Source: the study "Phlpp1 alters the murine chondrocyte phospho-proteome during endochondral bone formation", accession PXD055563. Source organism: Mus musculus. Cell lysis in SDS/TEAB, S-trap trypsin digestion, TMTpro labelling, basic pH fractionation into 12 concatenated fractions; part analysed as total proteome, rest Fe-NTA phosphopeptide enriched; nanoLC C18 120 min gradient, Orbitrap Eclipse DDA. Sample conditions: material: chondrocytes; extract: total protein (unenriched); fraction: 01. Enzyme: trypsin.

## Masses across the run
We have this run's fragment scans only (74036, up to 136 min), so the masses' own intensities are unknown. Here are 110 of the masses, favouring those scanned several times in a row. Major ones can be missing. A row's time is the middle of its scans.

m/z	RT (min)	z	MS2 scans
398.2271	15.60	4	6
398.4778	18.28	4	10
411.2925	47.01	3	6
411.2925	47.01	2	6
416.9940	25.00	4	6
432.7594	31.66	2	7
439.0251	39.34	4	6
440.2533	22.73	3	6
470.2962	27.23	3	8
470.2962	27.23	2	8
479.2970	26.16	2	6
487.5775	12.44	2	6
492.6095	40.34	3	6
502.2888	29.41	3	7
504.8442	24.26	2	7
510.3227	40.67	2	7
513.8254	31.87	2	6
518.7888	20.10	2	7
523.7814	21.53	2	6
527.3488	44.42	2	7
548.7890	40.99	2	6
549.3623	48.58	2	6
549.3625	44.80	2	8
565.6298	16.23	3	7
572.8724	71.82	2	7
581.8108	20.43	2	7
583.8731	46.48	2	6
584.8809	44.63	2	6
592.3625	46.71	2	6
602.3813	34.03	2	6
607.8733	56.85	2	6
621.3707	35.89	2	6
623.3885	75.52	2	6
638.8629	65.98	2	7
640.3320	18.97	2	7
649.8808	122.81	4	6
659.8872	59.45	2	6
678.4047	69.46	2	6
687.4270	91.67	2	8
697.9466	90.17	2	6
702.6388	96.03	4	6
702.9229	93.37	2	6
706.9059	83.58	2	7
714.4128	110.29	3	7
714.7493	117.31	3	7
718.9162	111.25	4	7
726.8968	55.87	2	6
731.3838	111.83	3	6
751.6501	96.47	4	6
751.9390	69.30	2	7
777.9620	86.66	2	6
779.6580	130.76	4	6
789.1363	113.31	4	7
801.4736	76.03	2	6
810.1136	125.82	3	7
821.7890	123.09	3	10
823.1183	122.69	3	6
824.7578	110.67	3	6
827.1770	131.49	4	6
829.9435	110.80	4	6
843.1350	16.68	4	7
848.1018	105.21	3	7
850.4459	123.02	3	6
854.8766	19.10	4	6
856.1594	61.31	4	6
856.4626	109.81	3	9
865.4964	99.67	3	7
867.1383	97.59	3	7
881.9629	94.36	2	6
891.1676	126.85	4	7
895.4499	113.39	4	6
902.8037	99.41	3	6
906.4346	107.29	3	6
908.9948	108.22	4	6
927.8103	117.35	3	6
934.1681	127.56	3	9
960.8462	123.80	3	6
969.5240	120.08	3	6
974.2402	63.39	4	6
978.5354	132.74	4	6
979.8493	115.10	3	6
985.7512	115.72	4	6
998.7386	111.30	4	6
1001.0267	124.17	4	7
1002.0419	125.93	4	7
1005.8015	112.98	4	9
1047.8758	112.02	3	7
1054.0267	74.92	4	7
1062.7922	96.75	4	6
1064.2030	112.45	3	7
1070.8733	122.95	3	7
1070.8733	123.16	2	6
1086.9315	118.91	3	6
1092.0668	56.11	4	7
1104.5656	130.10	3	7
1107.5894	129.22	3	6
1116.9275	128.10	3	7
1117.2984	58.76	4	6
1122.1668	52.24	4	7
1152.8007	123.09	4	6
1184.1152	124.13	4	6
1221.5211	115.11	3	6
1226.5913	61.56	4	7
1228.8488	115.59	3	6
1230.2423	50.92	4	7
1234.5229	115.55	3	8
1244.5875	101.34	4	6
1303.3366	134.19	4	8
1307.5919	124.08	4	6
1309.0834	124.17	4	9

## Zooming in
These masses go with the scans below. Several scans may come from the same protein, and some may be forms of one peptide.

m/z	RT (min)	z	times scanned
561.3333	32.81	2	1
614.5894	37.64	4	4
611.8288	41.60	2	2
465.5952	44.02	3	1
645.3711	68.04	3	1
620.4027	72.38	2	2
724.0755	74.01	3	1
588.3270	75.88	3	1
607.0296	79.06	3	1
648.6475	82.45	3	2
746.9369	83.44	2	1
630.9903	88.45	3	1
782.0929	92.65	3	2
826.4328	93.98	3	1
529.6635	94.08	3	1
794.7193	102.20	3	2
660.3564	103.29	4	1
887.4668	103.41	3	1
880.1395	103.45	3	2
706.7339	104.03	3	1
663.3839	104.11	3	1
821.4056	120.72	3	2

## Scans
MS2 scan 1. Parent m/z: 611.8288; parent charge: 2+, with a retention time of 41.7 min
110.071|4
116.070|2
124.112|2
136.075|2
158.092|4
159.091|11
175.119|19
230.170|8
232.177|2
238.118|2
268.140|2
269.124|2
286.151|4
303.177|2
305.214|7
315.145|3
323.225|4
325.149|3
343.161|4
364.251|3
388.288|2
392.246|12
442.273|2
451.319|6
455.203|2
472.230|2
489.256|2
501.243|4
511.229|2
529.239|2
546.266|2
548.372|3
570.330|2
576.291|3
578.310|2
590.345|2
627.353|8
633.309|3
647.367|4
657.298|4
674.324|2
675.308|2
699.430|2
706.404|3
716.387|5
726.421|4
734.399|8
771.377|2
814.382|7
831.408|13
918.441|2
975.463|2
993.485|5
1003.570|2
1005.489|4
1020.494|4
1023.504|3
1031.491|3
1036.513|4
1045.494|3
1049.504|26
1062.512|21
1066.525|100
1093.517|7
Top hit: (tmtpro)-SPTGSWQR
Confidence in the match: 99%
Lower-ranked matches: none found
Explained peaks:
- y1-NH3, 158.092
- W immonium, 159.091
- y1, 175.119
- y2-NH3, 286.151
- y2, 303.177
- intact tag, 305.214
- PTGS internal, 343.161
- a1, 364.251
- b1, 392.246
- y3-NH3, 472.230
- y3, 489.256
- PTGSW internal, 529.239
- y4, 576.291
- b3, 590.345
- y5, 633.309
- b4, 647.367
- PTGSWQ internal, 657.298
- a5, 706.404
- b5-H2O, 716.387
- b5, 734.399
- y7-NH3, 814.382
- y7, 831.408

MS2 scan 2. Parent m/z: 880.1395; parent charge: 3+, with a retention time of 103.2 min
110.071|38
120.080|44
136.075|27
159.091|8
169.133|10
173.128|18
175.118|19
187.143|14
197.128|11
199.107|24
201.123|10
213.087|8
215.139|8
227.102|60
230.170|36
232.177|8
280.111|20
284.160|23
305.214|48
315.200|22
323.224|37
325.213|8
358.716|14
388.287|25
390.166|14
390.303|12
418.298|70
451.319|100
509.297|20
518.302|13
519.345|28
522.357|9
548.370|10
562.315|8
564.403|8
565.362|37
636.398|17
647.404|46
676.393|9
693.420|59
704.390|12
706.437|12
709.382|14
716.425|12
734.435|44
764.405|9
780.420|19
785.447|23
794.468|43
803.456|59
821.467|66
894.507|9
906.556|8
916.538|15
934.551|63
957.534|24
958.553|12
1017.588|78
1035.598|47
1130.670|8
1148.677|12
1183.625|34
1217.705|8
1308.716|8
Top hit: (tmtpro)-ITQSSLTIC(cam)FPEYTGANK(tmtpro)
Confidence in the match: 99%
Lower-ranked matches: none found
Explained peaks:
- F immonium, 120.080
- Y immonium, 136.075
- SL-CO internal, 173.128
- LT-CO internal, 187.143
- LT-H2O internal, 197.128
- PE-CO internal, 199.107
- SL internal, 201.123
- LT internal, 215.139
- PE internal, 227.102
- intact tag, 305.214
- PEY internal, 390.166
- a1, 390.303
- b1, 418.298
- y1, 451.319
- b2, 519.345
- y2, 565.362
- y3, 636.398
- b3, 647.404
- y4-NH3, 676.393
- y4, 693.420
- a4, 706.437
- b4-H2O, 716.425
- b4, 734.435
- y5, 794.468
- b5-H2O, 803.456
- b5, 821.467
- a6, 906.556
- b6-H2O, 916.538
- b6, 934.551
- y6, 957.534
- b7-H2O, 1017.588
- b7, 1035.598
- b8-H2O, 1130.670
- b8, 1148.677
- y8, 1183.625
- b9, 1308.716

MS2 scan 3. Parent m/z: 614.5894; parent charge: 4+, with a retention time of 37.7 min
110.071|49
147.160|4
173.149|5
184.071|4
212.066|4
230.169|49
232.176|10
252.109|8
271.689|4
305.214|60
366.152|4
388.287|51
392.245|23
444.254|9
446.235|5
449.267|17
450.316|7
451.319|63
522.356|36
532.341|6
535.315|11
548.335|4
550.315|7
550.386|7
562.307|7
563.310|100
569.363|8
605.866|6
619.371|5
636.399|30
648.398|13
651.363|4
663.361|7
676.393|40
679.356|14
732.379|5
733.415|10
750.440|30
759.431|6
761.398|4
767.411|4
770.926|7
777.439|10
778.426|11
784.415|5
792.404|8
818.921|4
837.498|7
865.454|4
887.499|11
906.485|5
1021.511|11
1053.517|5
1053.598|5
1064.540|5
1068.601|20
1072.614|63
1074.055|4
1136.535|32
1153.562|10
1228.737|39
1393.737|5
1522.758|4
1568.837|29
Top hit: (tmtpro)-SGNLTEDDK(tmtpro)HNNAK(tmtpro)
Confidence in the match: 99%
Lower-ranked matches: none found
Explained peaks:
- H immonium, 110.071
- HN internal, 252.109
- intact tag, 305.214
- HNN internal, 366.152
- b1, 392.245
- y5 2+, 444.254
- b2, 449.267
- y1, 451.319
- y2, 522.356
- a3, 535.315
- DK(tmtpro) internal, 548.335
- b3, 563.310
- y3-NH3, 619.371
- y3, 636.399
- a4, 648.398
- DDK(tmtpro) internal, 663.361
- b4, 676.393
- y4-NH3, 733.415
- y4, 750.440
- b5-H2O, 759.431
- b5, 777.439
- EDDK(tmtpro) internal, 792.404
- y5, 887.499
- b6, 906.485
- b7, 1021.511
- b8, 1136.535
- b9, 1568.837

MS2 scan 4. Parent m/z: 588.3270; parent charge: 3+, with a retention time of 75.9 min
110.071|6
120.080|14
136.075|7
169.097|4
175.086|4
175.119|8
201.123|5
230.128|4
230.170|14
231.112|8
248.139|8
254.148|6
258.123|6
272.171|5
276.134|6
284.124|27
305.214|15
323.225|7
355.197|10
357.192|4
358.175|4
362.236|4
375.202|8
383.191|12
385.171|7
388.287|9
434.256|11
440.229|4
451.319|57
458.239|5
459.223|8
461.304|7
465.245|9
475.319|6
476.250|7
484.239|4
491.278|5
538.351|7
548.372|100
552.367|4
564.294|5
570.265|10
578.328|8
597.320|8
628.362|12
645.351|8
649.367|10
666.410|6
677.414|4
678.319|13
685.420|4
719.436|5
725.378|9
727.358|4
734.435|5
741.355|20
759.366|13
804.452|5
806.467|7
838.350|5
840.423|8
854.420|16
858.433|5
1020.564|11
Top hit: QFVTPADVVSGNPK(tmtpro)
Confidence in the match: 99%
Lower-ranked matches: none found
Explained peaks:
- F immonium, 120.080
- PA internal, 169.097
- VT internal, 201.123
- a2, 248.139
- b2-H2O, 258.123
- b2, 276.134
- PAD internal, 284.124
- intact tag, 305.214
- b3-H2O, 357.192
- b3-NH3, 358.175
- b3, 375.202
- PADV internal, 383.191
- TPAD internal, 385.171
- y1, 451.319
- b4-H2O, 458.239
- b4-NH3, 459.223
- b4, 476.250
- y2, 548.372
- y4, 719.436
- b7-H2O, 741.355
- b7, 759.366
- y5, 806.467
- b8-H2O, 840.423
- b8, 858.433

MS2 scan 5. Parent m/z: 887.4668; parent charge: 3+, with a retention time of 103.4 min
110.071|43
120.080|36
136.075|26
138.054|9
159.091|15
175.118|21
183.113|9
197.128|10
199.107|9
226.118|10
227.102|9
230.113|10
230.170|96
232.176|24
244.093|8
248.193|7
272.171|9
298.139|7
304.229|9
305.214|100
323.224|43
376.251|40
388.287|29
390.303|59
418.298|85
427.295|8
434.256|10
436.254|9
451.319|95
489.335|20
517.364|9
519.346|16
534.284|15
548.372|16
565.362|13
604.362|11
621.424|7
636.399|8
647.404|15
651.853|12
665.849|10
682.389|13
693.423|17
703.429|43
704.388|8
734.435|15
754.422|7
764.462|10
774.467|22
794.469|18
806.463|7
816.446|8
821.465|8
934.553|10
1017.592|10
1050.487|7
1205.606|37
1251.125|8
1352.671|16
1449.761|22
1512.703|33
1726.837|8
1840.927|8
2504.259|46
Compared with scan 2, the neutral mass is about 21.98 Da heavier. Shared peaks include that scan's b4, b5, b6, y1, y2, y3, y4 and y5. Moved by the same mass: that scan's y8 to 1205.606.
Top hit: (tmtpro)-ITQSSLTIC(cam)FPEYTGANK(tmtpro) with a sodium ion in place of a proton (+21.982 Da) (unlocalised)
Confidence in the match: 90%
Lower-ranked matches: none found
Explained peaks:
- F immonium, 120.080
- Y immonium, 136.075
- TGA internal, 230.113
- intact tag, 305.214
- a1, 390.303
- b1, 418.298
- y1, 451.319
- b2, 519.346
- y2, 565.362
- y3, 636.399
- b3, 647.404
- y4, 693.423
- b4, 734.435
- y5, 794.469
- b5, 821.465
- b6, 934.553
- b7-H2O, 1017.592
- y8, 1205.606
- y9, 1352.671
- y10, 1512.703
- y12, 1726.837

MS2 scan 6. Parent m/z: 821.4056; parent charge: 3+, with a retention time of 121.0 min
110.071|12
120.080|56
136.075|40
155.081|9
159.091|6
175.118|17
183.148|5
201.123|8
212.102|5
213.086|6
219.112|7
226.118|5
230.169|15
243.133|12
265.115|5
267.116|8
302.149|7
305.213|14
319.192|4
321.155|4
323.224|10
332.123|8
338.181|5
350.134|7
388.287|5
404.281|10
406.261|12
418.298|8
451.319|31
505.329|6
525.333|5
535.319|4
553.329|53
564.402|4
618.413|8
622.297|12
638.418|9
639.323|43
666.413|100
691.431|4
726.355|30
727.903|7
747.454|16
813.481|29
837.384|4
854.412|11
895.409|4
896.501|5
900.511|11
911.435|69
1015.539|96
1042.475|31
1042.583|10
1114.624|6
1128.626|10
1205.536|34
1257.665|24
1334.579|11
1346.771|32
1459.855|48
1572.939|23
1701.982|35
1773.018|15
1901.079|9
Top hit: (tmtpro)-TFIFSDLEYMGQSPGFYR
Confidence in the match: 99%
Lower-ranked matches: none found
Explained peaks:
- F immonium, 120.080
- Y immonium, 136.075
- PG internal, 155.081
- y1, 175.118
- LE internal, 243.133
- PGF internal, 302.149
- intact tag, 305.213
- y2-NH3, 321.155
- FSD-H2O internal, 332.123
- y2, 338.181
- FSD internal, 350.134
- b1, 406.261
- a2, 525.333
- b2-H2O, 535.319
- b2, 553.329
- y5-NH3, 622.297
- a3, 638.418
- y5, 639.323
- b3, 666.413
- y6, 726.355
- b4, 813.481
- y7-NH3, 837.384
- y7, 854.412
- b5, 900.511
- y8, 911.435
- b6, 1015.539
- y9, 1042.475
- b7, 1128.626
- y10, 1205.536
- b8, 1257.665
- y11, 1334.579

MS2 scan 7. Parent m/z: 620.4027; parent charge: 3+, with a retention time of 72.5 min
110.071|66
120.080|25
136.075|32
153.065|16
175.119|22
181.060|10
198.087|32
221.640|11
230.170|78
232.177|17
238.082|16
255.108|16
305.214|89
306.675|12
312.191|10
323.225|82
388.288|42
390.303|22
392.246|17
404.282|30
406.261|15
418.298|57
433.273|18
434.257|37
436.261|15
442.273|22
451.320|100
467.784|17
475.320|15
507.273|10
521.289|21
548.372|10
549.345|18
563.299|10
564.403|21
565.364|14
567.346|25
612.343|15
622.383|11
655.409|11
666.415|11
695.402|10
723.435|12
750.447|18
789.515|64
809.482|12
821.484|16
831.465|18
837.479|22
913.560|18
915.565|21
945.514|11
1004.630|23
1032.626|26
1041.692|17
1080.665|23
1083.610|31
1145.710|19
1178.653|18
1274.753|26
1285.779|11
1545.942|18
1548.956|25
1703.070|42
Top hit: (tmtpro)-IGYK(tmtpro)PQLK(tmtpro)
Confidence in the match: 98%
Lower-ranked matches: none found
Explained peaks:
- Y immonium, 136.075
- intact tag, 305.214
- a1, 390.303
- b1, 418.298
- y1, 451.320
- b2, 475.320
- y2, 564.403
- y4, 789.515

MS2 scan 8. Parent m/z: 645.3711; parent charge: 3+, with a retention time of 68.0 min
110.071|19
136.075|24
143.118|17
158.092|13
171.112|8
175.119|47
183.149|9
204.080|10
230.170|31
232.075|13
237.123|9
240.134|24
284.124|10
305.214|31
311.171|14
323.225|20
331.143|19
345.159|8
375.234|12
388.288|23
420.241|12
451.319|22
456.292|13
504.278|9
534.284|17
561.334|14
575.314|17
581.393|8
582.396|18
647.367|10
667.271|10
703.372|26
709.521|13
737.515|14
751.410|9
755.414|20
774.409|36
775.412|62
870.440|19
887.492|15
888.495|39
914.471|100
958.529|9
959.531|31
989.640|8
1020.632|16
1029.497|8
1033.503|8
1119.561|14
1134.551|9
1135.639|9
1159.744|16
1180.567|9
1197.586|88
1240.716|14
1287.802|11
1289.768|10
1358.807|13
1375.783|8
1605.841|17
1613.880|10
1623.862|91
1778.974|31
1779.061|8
Top hit: (tmtpro)-K(tmtpro)PADYGYVSLGR
Confidence in the match: 99%
Lower-ranked matches: none found
Explained peaks:
- Y immonium, 136.075
- y1-NH3, 158.092
- y1, 175.119
- PAD internal, 284.124
- intact tag, 305.214
- PADYGY internal, 667.271
- a1, 709.521
- b1, 737.515
- y7, 751.410
- y8, 914.471
- b4, 1020.632
- y9, 1029.497
- y11-NH3, 1180.567
- y11, 1197.586
- b6, 1240.716

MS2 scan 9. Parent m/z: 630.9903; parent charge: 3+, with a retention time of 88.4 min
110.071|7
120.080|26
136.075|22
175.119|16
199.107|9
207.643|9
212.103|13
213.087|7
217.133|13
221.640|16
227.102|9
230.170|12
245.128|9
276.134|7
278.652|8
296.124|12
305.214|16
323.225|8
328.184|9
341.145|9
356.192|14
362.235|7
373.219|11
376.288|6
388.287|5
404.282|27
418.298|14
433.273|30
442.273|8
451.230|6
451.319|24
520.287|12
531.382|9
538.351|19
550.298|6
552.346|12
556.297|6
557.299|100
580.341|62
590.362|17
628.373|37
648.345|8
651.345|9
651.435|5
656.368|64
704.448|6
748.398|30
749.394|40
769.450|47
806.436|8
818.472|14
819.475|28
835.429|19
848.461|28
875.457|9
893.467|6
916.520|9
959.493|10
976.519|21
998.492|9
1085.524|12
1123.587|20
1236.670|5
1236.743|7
Top hit: (tmtpro)-GAFPESYSPTVFER
Confidence in the match: 99%
Lower-ranked matches: none found
Explained peaks:
- F immonium, 120.080
- Y immonium, 136.075
- y1, 175.119
- intact tag, 305.214
- b1, 362.235
- b2, 433.273
- y3, 451.230
- y4, 550.298
- a3, 552.346
- b3, 580.341
- y5, 651.345
- y6, 748.398
- b5, 806.436
- y7, 835.429
- b6-H2O, 875.457
- b6, 893.467
- y8, 998.492
- y9, 1085.524
Apparently also in the isolation window: (tmtpro)-HDVLFQVTQFPTR/3 at m/z 631.35, with y3 373.219, y4 520.287, b2 557.299, y5 648.345, b3 656.368, y6 749.394, b4 769.450, y7 848.461, b5 916.520, y8 976.519, y9 1123.587, y10 1236.670

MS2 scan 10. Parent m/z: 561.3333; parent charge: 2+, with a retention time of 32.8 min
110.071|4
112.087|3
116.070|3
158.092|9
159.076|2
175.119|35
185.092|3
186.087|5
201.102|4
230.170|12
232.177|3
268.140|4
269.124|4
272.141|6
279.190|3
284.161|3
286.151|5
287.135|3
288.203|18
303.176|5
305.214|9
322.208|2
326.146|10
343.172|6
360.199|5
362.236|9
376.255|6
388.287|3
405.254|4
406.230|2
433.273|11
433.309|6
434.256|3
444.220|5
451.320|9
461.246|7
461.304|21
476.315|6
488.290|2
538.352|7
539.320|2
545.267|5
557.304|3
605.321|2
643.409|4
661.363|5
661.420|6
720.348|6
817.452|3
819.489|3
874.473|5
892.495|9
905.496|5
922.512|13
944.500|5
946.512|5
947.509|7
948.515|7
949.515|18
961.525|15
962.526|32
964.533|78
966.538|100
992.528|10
Top hit: (tmtpro)-GVVTTGQR
Confidence in the match: 99%
Lower-ranked matches: none found
Explained peaks:
- R-NH3 immonium, 112.087
- y1-NH3, 158.092
- y1, 175.119
- TGQ-H2O internal, 269.124
- y2-NH3, 286.151
- TGQ internal, 287.135
- y2, 303.176
- intact tag, 305.214
- y3-NH3, 343.172
- y3, 360.199
- b1, 362.236
- a2, 433.309
- y4-NH3, 444.220
- y4, 461.246
- b2, 461.304
- y5-NH3, 545.267
- b4-H2O, 643.409
- y6, 661.363
- b4, 661.420
- b6, 819.489

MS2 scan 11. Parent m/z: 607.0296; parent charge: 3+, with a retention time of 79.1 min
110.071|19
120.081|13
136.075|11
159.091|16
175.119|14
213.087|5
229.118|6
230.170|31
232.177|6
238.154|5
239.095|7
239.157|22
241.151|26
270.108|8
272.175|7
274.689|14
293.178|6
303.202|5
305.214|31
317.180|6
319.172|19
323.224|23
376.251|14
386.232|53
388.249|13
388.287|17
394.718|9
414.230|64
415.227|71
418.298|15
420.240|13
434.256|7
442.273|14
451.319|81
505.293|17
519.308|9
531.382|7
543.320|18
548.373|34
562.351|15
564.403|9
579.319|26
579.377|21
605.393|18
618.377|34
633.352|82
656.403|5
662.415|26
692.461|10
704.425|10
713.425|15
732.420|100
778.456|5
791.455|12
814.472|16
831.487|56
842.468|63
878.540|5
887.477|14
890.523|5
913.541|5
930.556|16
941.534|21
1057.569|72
Top hit: (tmtpro)-HTLGEVWIQK(tmtpro)
Confidence in the match: 99%
Lower-ranked matches: none found
Explained peaks:
- H immonium, 110.071
- W immonium, 159.091
- intact tag, 305.214
- b1, 442.273
- y1, 451.319
- b2, 543.320
- y2-NH3, 562.351
- y2, 579.377
- b3, 656.403
- y3, 692.461
- b4, 713.425
- a5, 814.472
- b5, 842.468
- y4, 878.540
- a6, 913.541
- b6, 941.534

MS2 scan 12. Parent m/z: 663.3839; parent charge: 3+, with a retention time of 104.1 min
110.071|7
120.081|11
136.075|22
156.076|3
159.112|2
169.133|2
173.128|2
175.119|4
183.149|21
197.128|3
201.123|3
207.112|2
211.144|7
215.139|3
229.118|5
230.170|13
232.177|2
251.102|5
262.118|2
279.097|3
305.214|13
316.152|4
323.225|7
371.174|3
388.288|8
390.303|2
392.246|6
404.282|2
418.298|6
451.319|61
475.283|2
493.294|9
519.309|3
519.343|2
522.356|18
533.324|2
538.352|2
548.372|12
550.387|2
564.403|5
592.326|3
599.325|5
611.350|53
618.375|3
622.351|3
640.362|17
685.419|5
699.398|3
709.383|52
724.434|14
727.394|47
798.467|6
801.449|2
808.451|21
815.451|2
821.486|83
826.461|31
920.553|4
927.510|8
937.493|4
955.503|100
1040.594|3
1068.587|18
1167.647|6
Top hit: (tmtpro)-STFSVEIVPIC(cam)K(tmtpro)
Confidence in the match: 99%
Lower-ranked matches: none found
Explained peaks:
- F immonium, 120.081
- VP-CO internal, 169.133
- PI-CO internal, 183.149
- VP internal, 197.128
- VE-CO internal, 201.123
- PI internal, 211.144
- VE internal, 229.118
- intact tag, 305.214
- SVE internal, 316.152
- PIC(cam) internal, 371.174
- b1, 392.246
- y1, 451.319
- b2-H2O, 475.283
- b2, 493.294
- y2, 611.350
- b3-H2O, 622.351
- b3, 640.362
- a4, 699.398
- b4-H2O, 709.383
- y3, 724.434
- b4, 727.394
- a5, 798.467
- b5-H2O, 808.451
- y4, 821.486
- b5, 826.461
- y5, 920.553
- a6, 927.510
- b6-H2O, 937.493
- b6, 955.503
- a7, 1040.594
- b7, 1068.587
- b8, 1167.647

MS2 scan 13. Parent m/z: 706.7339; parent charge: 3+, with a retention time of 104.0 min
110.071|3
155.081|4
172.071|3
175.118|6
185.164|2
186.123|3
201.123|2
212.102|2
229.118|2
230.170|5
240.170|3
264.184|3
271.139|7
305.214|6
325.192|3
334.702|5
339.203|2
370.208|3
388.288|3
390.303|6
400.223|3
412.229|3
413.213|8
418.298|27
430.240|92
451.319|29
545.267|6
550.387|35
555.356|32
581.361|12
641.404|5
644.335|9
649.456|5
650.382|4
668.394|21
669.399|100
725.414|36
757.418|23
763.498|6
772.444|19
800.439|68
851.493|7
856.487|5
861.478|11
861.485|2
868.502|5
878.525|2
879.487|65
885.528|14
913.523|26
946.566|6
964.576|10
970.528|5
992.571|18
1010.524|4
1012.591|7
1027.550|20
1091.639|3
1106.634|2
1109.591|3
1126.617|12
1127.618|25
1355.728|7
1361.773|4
Top hit: (tmtpro)-LYSGPGIVGNVLVDPSAR
Confidence in the match: 99%
Lower-ranked matches: none found
Explained peaks:
- GP internal, 155.081
- GN internal, 172.071
- y1, 175.118
- GPG internal, 212.102
- VGN internal, 271.139
- intact tag, 305.214
- y7-H2O 2+, 370.208
- a1, 390.303
- y4-H2O, 412.229
- y4-NH3, 413.213
- b1, 418.298
- y4, 430.240
- y5, 545.267
- b2, 581.361
- y6, 644.335
- b3-H2O, 650.382
- b3, 668.394
- b4, 725.414
- y7, 757.418
- a6, 851.493
- y8, 856.487
- b6-H2O, 861.478
- b6, 879.487
- a7, 964.576
- y9, 970.528
- b7, 992.571
- y10-NH3, 1010.524
- y10, 1027.550
- b8, 1091.639
- y11-NH3, 1109.591
- y11, 1126.617
- b11, 1361.773
Apparently also in the isolation window: (tmtpro)-LHNMIVDLDNVVK(tmtpro)/3 at m/z 706.75, with y1 451.319, y2 550.387, b2 555.356, y3 649.456, b3 669.399, y4 763.498, b4 800.439, y5 878.525, b5 913.523, b6 1012.591, y7 1106.634, b7 1127.618, b9 1355.728

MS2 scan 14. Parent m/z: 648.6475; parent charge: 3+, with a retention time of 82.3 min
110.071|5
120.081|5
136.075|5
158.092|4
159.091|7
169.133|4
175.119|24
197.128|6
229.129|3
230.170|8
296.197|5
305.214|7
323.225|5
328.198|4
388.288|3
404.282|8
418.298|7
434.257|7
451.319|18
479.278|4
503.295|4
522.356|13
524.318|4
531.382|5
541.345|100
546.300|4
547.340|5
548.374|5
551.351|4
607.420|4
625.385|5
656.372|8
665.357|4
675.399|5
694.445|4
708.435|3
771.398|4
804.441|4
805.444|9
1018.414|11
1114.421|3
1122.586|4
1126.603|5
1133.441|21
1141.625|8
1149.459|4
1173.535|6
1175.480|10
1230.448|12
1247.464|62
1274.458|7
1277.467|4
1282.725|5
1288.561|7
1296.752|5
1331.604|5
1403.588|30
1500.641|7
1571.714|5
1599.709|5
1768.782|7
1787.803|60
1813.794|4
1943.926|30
Top hit: (tmtpro)-SSWLEEDDDPVVAR with a sodium ion in place of a proton (+21.982 Da); the site is not settled
Confidence in the match: 90%
Lower-ranked matches: none found
Explained peaks:
- y1-NH3, 158.092
- W immonium, 159.091
- y1, 175.119
- y2-NH3, 229.129
- PVV internal, 296.197
- intact tag, 305.214
- y3-NH3, 328.198
- b2, 479.278
- y5-NH3, 524.318
- y5, 541.345
- y6, 656.372
- b3, 665.357
- y7, 771.398
- y10-NH3, 1149.459
- b7, 1173.535
- b8, 1288.561
- b9, 1403.588
- b10, 1500.641
- a11, 1571.714
- b11, 1599.709
- precursor, 1943.926

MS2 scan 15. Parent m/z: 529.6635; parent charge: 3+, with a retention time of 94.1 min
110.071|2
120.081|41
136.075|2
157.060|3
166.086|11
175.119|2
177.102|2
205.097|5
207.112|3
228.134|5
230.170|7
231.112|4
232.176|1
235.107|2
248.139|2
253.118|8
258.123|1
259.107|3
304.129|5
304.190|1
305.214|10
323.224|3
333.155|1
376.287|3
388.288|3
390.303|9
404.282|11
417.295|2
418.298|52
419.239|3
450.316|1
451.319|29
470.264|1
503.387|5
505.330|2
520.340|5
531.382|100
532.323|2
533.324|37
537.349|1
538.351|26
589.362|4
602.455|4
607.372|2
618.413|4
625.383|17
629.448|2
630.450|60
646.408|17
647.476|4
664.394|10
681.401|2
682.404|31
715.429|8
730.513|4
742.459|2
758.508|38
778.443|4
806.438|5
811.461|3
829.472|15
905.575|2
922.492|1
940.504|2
Top hit: (tmtpro)-LIVQFGSSK(tmtpro)
Confidence in the match: 99%
Lower-ranked matches: none found
Explained peaks:
- F immonium, 120.081
- FG-CO internal, 177.102
- FG internal, 205.097
- VQ internal, 228.134
- y3-H2O 2+, 304.190
- intact tag, 305.214
- QFG internal, 333.155
- a1, 390.303
- b1, 418.298
- y1, 451.319
- y6-H2O 2+, 470.264
- a2, 503.387
- y2-H2O, 520.340
- b2, 531.382
- y2, 538.351
- a3, 602.455
- y3-H2O, 607.372
- y3, 625.383
- b3, 630.450
- y4-H2O, 664.394
- y4, 682.404
- a4, 730.513
- b4, 758.508
- y5-H2O, 811.461
- y5, 829.472
- b5, 905.575
- y6-NH3, 940.504

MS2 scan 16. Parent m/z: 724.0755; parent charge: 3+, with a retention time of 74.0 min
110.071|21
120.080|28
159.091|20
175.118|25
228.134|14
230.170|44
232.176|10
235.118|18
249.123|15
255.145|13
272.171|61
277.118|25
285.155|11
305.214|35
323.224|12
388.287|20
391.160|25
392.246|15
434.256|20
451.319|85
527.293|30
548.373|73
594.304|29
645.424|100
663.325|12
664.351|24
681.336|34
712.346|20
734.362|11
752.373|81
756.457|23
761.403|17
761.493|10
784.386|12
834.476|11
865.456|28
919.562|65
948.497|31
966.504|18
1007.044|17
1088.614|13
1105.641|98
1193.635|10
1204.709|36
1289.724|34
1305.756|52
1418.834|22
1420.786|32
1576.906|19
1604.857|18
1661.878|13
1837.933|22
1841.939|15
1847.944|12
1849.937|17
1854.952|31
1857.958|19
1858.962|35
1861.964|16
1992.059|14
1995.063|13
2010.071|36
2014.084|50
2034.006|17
Top hit: (tmtpro)-SSDSALTVWGTGK(tmtpro)PR
Confidence in the match: 99%
Lower-ranked matches: none found
Explained peaks:
- W immonium, 159.091
- y1, 175.118
- y2-NH3, 255.145
- y2, 272.171
- intact tag, 305.214
- b1, 392.246
- b3, 594.304
- b4-H2O, 663.325
- b4, 681.336
- b5-H2O, 734.362
- b5, 752.373
- y4, 761.493
- b6, 865.456
- y6, 919.562
- b7-H2O, 948.497
- b7, 966.504
- y7-NH3, 1088.614
- y7, 1105.641
- y8, 1204.709
- y9, 1305.756
- y10, 1418.834
- y12, 1576.906

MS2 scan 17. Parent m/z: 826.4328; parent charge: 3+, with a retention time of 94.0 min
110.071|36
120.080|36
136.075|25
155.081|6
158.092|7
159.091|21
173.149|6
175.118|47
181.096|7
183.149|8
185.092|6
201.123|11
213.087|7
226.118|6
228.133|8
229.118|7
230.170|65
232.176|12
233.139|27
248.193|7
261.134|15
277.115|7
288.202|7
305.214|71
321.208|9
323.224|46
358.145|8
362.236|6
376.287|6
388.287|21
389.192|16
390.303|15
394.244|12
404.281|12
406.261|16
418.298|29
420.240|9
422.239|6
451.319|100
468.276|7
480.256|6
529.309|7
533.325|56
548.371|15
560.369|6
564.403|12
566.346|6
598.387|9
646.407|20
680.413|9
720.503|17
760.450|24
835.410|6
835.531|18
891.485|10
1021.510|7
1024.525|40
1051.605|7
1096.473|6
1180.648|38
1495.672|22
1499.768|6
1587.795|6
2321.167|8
Top hit: (tmtpro)-IDINMSGFN(deam)ETDDLK(tmtpro)R
Confidence in the match: 98%
Lower-ranked matches: none found
Explained peaks:
- F immonium, 120.080
- y1-NH3, 158.092
- y1, 175.118
- intact tag, 305.214
- a1, 390.303
- b1, 418.298
- b2, 533.325
- b3, 646.407
- y3, 720.503
- b4, 760.450
- y4, 835.531
- b5, 891.485
- y6, 1051.605
- y7, 1180.648
- y10, 1499.768

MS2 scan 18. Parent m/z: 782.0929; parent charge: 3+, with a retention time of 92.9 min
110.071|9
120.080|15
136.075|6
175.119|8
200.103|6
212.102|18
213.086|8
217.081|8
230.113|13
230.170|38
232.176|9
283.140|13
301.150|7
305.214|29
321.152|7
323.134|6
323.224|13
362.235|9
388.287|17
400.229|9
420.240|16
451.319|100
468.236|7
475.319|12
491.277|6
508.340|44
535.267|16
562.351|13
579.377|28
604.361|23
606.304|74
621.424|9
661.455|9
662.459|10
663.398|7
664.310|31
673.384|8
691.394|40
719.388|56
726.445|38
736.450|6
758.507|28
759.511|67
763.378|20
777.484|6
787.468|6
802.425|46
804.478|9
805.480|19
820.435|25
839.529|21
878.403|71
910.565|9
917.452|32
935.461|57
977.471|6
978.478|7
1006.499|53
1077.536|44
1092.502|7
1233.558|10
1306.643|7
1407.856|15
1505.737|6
Top hit: (tmtpro)-DADLTDAAQTQALFQK(tmtpro)
Confidence in the match: 99%
Lower-ranked matches: none found
Explained peaks:
- F immonium, 120.080
- AQ internal, 200.103
- QT-H2O internal, 212.102
- TD internal, 217.081
- QT internal, 230.113
- AQT-H2O internal, 283.140
- AQT internal, 301.150
- intact tag, 305.214
- b1, 420.240
- y1, 451.319
- b2, 491.277
- y2-NH3, 562.351
- y2, 579.377
- b3, 606.304
- a4, 691.394
- b4, 719.388
- y3, 726.445
- b5-H2O, 802.425
- b5, 820.435
- y4, 839.529
- y5, 910.565
- b6-H2O, 917.452
- b6, 935.461
- b7, 1006.499
- b8, 1077.536
- b10, 1306.643
- b12, 1505.737

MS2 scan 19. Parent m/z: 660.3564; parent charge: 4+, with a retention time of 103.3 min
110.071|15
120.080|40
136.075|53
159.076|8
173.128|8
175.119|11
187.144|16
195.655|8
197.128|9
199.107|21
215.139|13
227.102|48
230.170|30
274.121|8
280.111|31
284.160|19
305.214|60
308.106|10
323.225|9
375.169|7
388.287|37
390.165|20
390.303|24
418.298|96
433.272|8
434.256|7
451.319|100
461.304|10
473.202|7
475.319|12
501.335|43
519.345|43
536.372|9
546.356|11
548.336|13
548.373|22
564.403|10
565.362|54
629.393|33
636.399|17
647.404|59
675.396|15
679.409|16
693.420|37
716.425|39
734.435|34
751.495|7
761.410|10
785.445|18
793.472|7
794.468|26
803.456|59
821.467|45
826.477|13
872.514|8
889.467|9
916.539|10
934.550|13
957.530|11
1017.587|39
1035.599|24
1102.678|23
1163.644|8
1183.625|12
Same neutral mass as scan 2, at another charge and at about the same time. Shared peaks include that scan's b7, y1, y2, y3, y4, y5, y6 and y8.
Top hit: (tmtpro)-ITQSSLTIC(cam)FPEYTGANK(tmtpro)
Confidence in the match: 99%
Lower-ranked matches: none found
Explained peaks:
- F immonium, 120.080
- Y immonium, 136.075
- TG internal, 159.076
- LT-CO internal, 187.144
- LT-H2O internal, 197.128
- PE-CO internal, 199.107
- LT internal, 215.139
- PE internal, 227.102
- IC(cam) internal, 274.121
- C(cam)F-CO internal, 280.111
- intact tag, 305.214
- C(cam)F internal, 308.106
- TIC(cam) internal, 375.169
- PEY internal, 390.165
- a1, 390.303
- b1, 418.298
- y1, 451.319
- b2-H2O, 501.335
- b2, 519.345
- y2-NH3, 548.336
- y2, 565.362
- b3-H2O, 629.393
- y3, 636.399
- b3, 647.404
- y4, 693.420
- b4-H2O, 716.425
- b4, 734.435
- a5, 793.472
- y5, 794.468
- b5-H2O, 803.456
- b5, 821.467
- b6-H2O, 916.539
- b6, 934.550
- y6, 957.530
- b7-H2O, 1017.587
- b7, 1035.599
- y8, 1183.625

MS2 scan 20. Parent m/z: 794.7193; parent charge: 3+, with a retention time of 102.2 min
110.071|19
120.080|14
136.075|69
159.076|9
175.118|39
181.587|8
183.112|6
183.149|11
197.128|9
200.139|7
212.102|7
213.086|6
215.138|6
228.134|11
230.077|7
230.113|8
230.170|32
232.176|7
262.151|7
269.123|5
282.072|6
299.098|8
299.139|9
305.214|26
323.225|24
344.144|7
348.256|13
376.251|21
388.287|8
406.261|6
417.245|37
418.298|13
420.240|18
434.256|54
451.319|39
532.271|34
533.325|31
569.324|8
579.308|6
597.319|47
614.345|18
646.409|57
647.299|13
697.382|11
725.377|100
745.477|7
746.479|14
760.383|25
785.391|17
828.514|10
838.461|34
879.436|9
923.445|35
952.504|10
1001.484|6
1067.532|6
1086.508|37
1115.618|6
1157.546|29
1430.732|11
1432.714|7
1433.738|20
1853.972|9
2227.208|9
Top hit: (tmtpro)-EYQLNDSAAYYLN(deam)DLER
Confidence in the match: 99%
Lower-ranked matches: none found
Explained peaks:
- Y immonium, 136.075
- SA internal, 159.076
- y1, 175.118
- LN-CO internal, 200.139
- SAA-H2O internal, 212.102
- LN internal, 228.134
- ND internal, 230.077
- SAA internal, 230.113
- intact tag, 305.214
- LN(deam)D internal, 344.144
- a1, 406.261
- y3, 417.245
- b1, 434.256
- y4, 532.271
- a2, 569.324
- b2-H2O, 579.308
- b2, 597.319
- y5, 647.299
- a3, 697.382
- b3, 725.377
- y6, 760.383
- b4, 838.461
- y7, 923.445
- b5, 952.504
- b6, 1067.532
- y8, 1086.508
- y9, 1157.546

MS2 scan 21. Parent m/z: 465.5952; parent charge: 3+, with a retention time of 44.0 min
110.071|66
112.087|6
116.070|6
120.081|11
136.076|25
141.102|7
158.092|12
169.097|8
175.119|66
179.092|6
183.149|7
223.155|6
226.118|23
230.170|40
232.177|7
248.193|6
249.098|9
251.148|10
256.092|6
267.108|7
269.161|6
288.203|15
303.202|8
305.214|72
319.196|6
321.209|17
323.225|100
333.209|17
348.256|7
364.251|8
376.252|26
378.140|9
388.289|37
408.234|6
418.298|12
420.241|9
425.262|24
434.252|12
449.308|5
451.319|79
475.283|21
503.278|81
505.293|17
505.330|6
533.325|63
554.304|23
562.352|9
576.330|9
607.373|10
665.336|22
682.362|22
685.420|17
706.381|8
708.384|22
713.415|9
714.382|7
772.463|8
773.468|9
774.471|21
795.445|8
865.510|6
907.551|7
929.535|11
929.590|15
Top hit: (tmtpro)-Q(-nh3)SPLQEHLR
Confidence in the match: 75%
Lower-ranked matches: something unlisted, 25%
Explained peaks:
- H immonium, 110.071
- R-NH3 immonium, 112.087
- y1-NH3, 158.092
- y1, 175.119
- y2, 288.203
- intact tag, 305.214
- y3-NH3, 408.234
- y3, 425.262
- a2, 475.283
- b2, 503.278
- y4, 554.304
- y5-NH3, 665.336
- y5, 682.362
- a4, 685.420
- b4, 713.415
- y6, 795.445

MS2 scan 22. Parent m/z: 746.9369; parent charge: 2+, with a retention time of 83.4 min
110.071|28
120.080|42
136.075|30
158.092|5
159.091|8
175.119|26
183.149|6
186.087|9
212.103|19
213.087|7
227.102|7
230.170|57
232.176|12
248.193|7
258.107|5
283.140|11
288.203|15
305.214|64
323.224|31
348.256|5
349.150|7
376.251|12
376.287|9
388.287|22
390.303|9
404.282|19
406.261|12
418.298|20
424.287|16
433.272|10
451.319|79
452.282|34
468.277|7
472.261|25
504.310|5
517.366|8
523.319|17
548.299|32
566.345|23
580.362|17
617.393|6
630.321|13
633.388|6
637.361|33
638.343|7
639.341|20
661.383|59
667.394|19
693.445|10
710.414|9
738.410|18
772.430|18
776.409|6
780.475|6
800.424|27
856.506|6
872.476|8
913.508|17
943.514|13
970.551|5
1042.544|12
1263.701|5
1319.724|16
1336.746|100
Top hit: (tmtpro)-FANYIEK(tmtpro)
Confidence in the match: 99%
Lower-ranked matches: none found
Explained peaks:
- F immonium, 120.080
- Y immonium, 136.075
- intact tag, 305.214
- ANY internal, 349.150
- a1, 424.287
- y1, 451.319
- b1, 452.282
- b2, 523.319
- y2, 580.362
- b3, 637.361
- y3, 693.445
- a4, 772.430
- b4, 800.424
- y4, 856.506
- b5, 913.508
- y5, 970.551
- b6, 1042.544

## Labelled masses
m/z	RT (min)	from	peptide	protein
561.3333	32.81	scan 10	(tmtpro)-GVVTTGQR	Ptgfrn
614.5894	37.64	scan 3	(tmtpro)-SGNLTEDDK(tmtpro)HNNAK(tmtpro)	Pls3
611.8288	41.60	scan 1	(tmtpro)-SPTGSWQR	Ptgfrn
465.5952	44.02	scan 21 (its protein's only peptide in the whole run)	(tmtpro)-Q(-nh3)SPLQEHLR (uncertain)	Commd4, if the peptide is right (rests on one peptide)
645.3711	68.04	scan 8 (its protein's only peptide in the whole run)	(tmtpro)-K(tmtpro)PADYGYVSLGR	Cebpb (rests on one peptide)
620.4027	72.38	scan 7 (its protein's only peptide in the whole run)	(tmtpro)-IGYK(tmtpro)PQLK(tmtpro)	Cdc26 (rests on one peptide)
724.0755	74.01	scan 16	(tmtpro)-SSDSALTVWGTGK(tmtpro)PR	Gfus
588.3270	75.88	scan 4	QFVTPADVVSGNPK(tmtpro)	Pls3 (or a close relative)
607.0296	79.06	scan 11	(tmtpro)-HTLGEVWIQK(tmtpro)	Nmd3
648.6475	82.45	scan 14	(tmtpro)-SSWLEEDDDPVVAR and a sodium ion in place of a proton (+21.982 Da), position not fixed by the fragments	P4ha2
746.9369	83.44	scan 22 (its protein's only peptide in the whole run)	(tmtpro)-FANYIEK(tmtpro)	Des (rests on one peptide)
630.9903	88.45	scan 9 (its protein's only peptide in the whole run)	(tmtpro)-GAFPESYSPTVFER	Rhod (rests on one peptide)
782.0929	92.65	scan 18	(tmtpro)-DADLTDAAQTQALFQK(tmtpro)	Gfus
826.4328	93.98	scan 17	(tmtpro)-IDINMSGFN(deam)ETDDLK(tmtpro)R	Pls3
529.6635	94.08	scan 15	(tmtpro)-LIVQFGSSK(tmtpro)	Wars1
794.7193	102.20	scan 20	(tmtpro)-EYQLNDSAAYYLN(deam)DLER	Gnai2
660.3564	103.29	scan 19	(tmtpro)-ITQSSLTIC(cam)FPEYTGANK(tmtpro)	Gnai2
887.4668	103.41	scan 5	(tmtpro)-ITQSSLTIC(cam)FPEYTGANK(tmtpro) with a sodium ion in place of a proton (+21.982 Da); the site is not settled	Gnai2
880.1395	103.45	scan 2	(tmtpro)-ITQSSLTIC(cam)FPEYTGANK(tmtpro)	Gnai2
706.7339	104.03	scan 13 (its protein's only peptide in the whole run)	(tmtpro)-LYSGPGIVGNVLVDPSAR	Gmppb (rests on one peptide)
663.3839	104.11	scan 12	(tmtpro)-STFSVEIVPIC(cam)K(tmtpro)	Nmd3
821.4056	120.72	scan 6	(tmtpro)-TFIFSDLEYMGQSPGFYR	Wars1

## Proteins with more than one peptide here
- Scans 1 and 10: 2 peptides of Prostaglandin F2 receptor negative regulator (Ptgfrn, Q9WV91). These scans cover residues 753-760 and 801-808 of its 879 residues.
- Scans 2, 5, 19 and 20: 2 peptides of Guanine nucleotide-binding protein G(i) subunit alpha-2 (Gnai2, P08752). These scans cover residues 146-162 and 279-296 of its 355 residues.
- Scans 3, 4 and 17: 3 peptides of Plastin-3 (Pls3, Q99K51). These scans cover residues 321-336, 351-364 and 574-587 of its 630 residues. 1 of the peptides could also come from a close relative.
- Scans 6 and 15: 2 peptides of Tryptophan--tRNA ligase, cytoplasmic (Wars1, P32921). These scans cover residues 107-115 and 236-253 of its 481 residues.
- Scans 11 and 12: 2 peptides of 60S ribosomal export protein NMD3 (Nmd3, Q99L48). These scans cover residues 240-251 and 340-349 of its 503 residues.
- Scans 16 and 18: 2 peptides of GDP-L-fucose synthase (Gfus, P23591). These scans cover residues 45-60 and 200-214 of its 321 residues.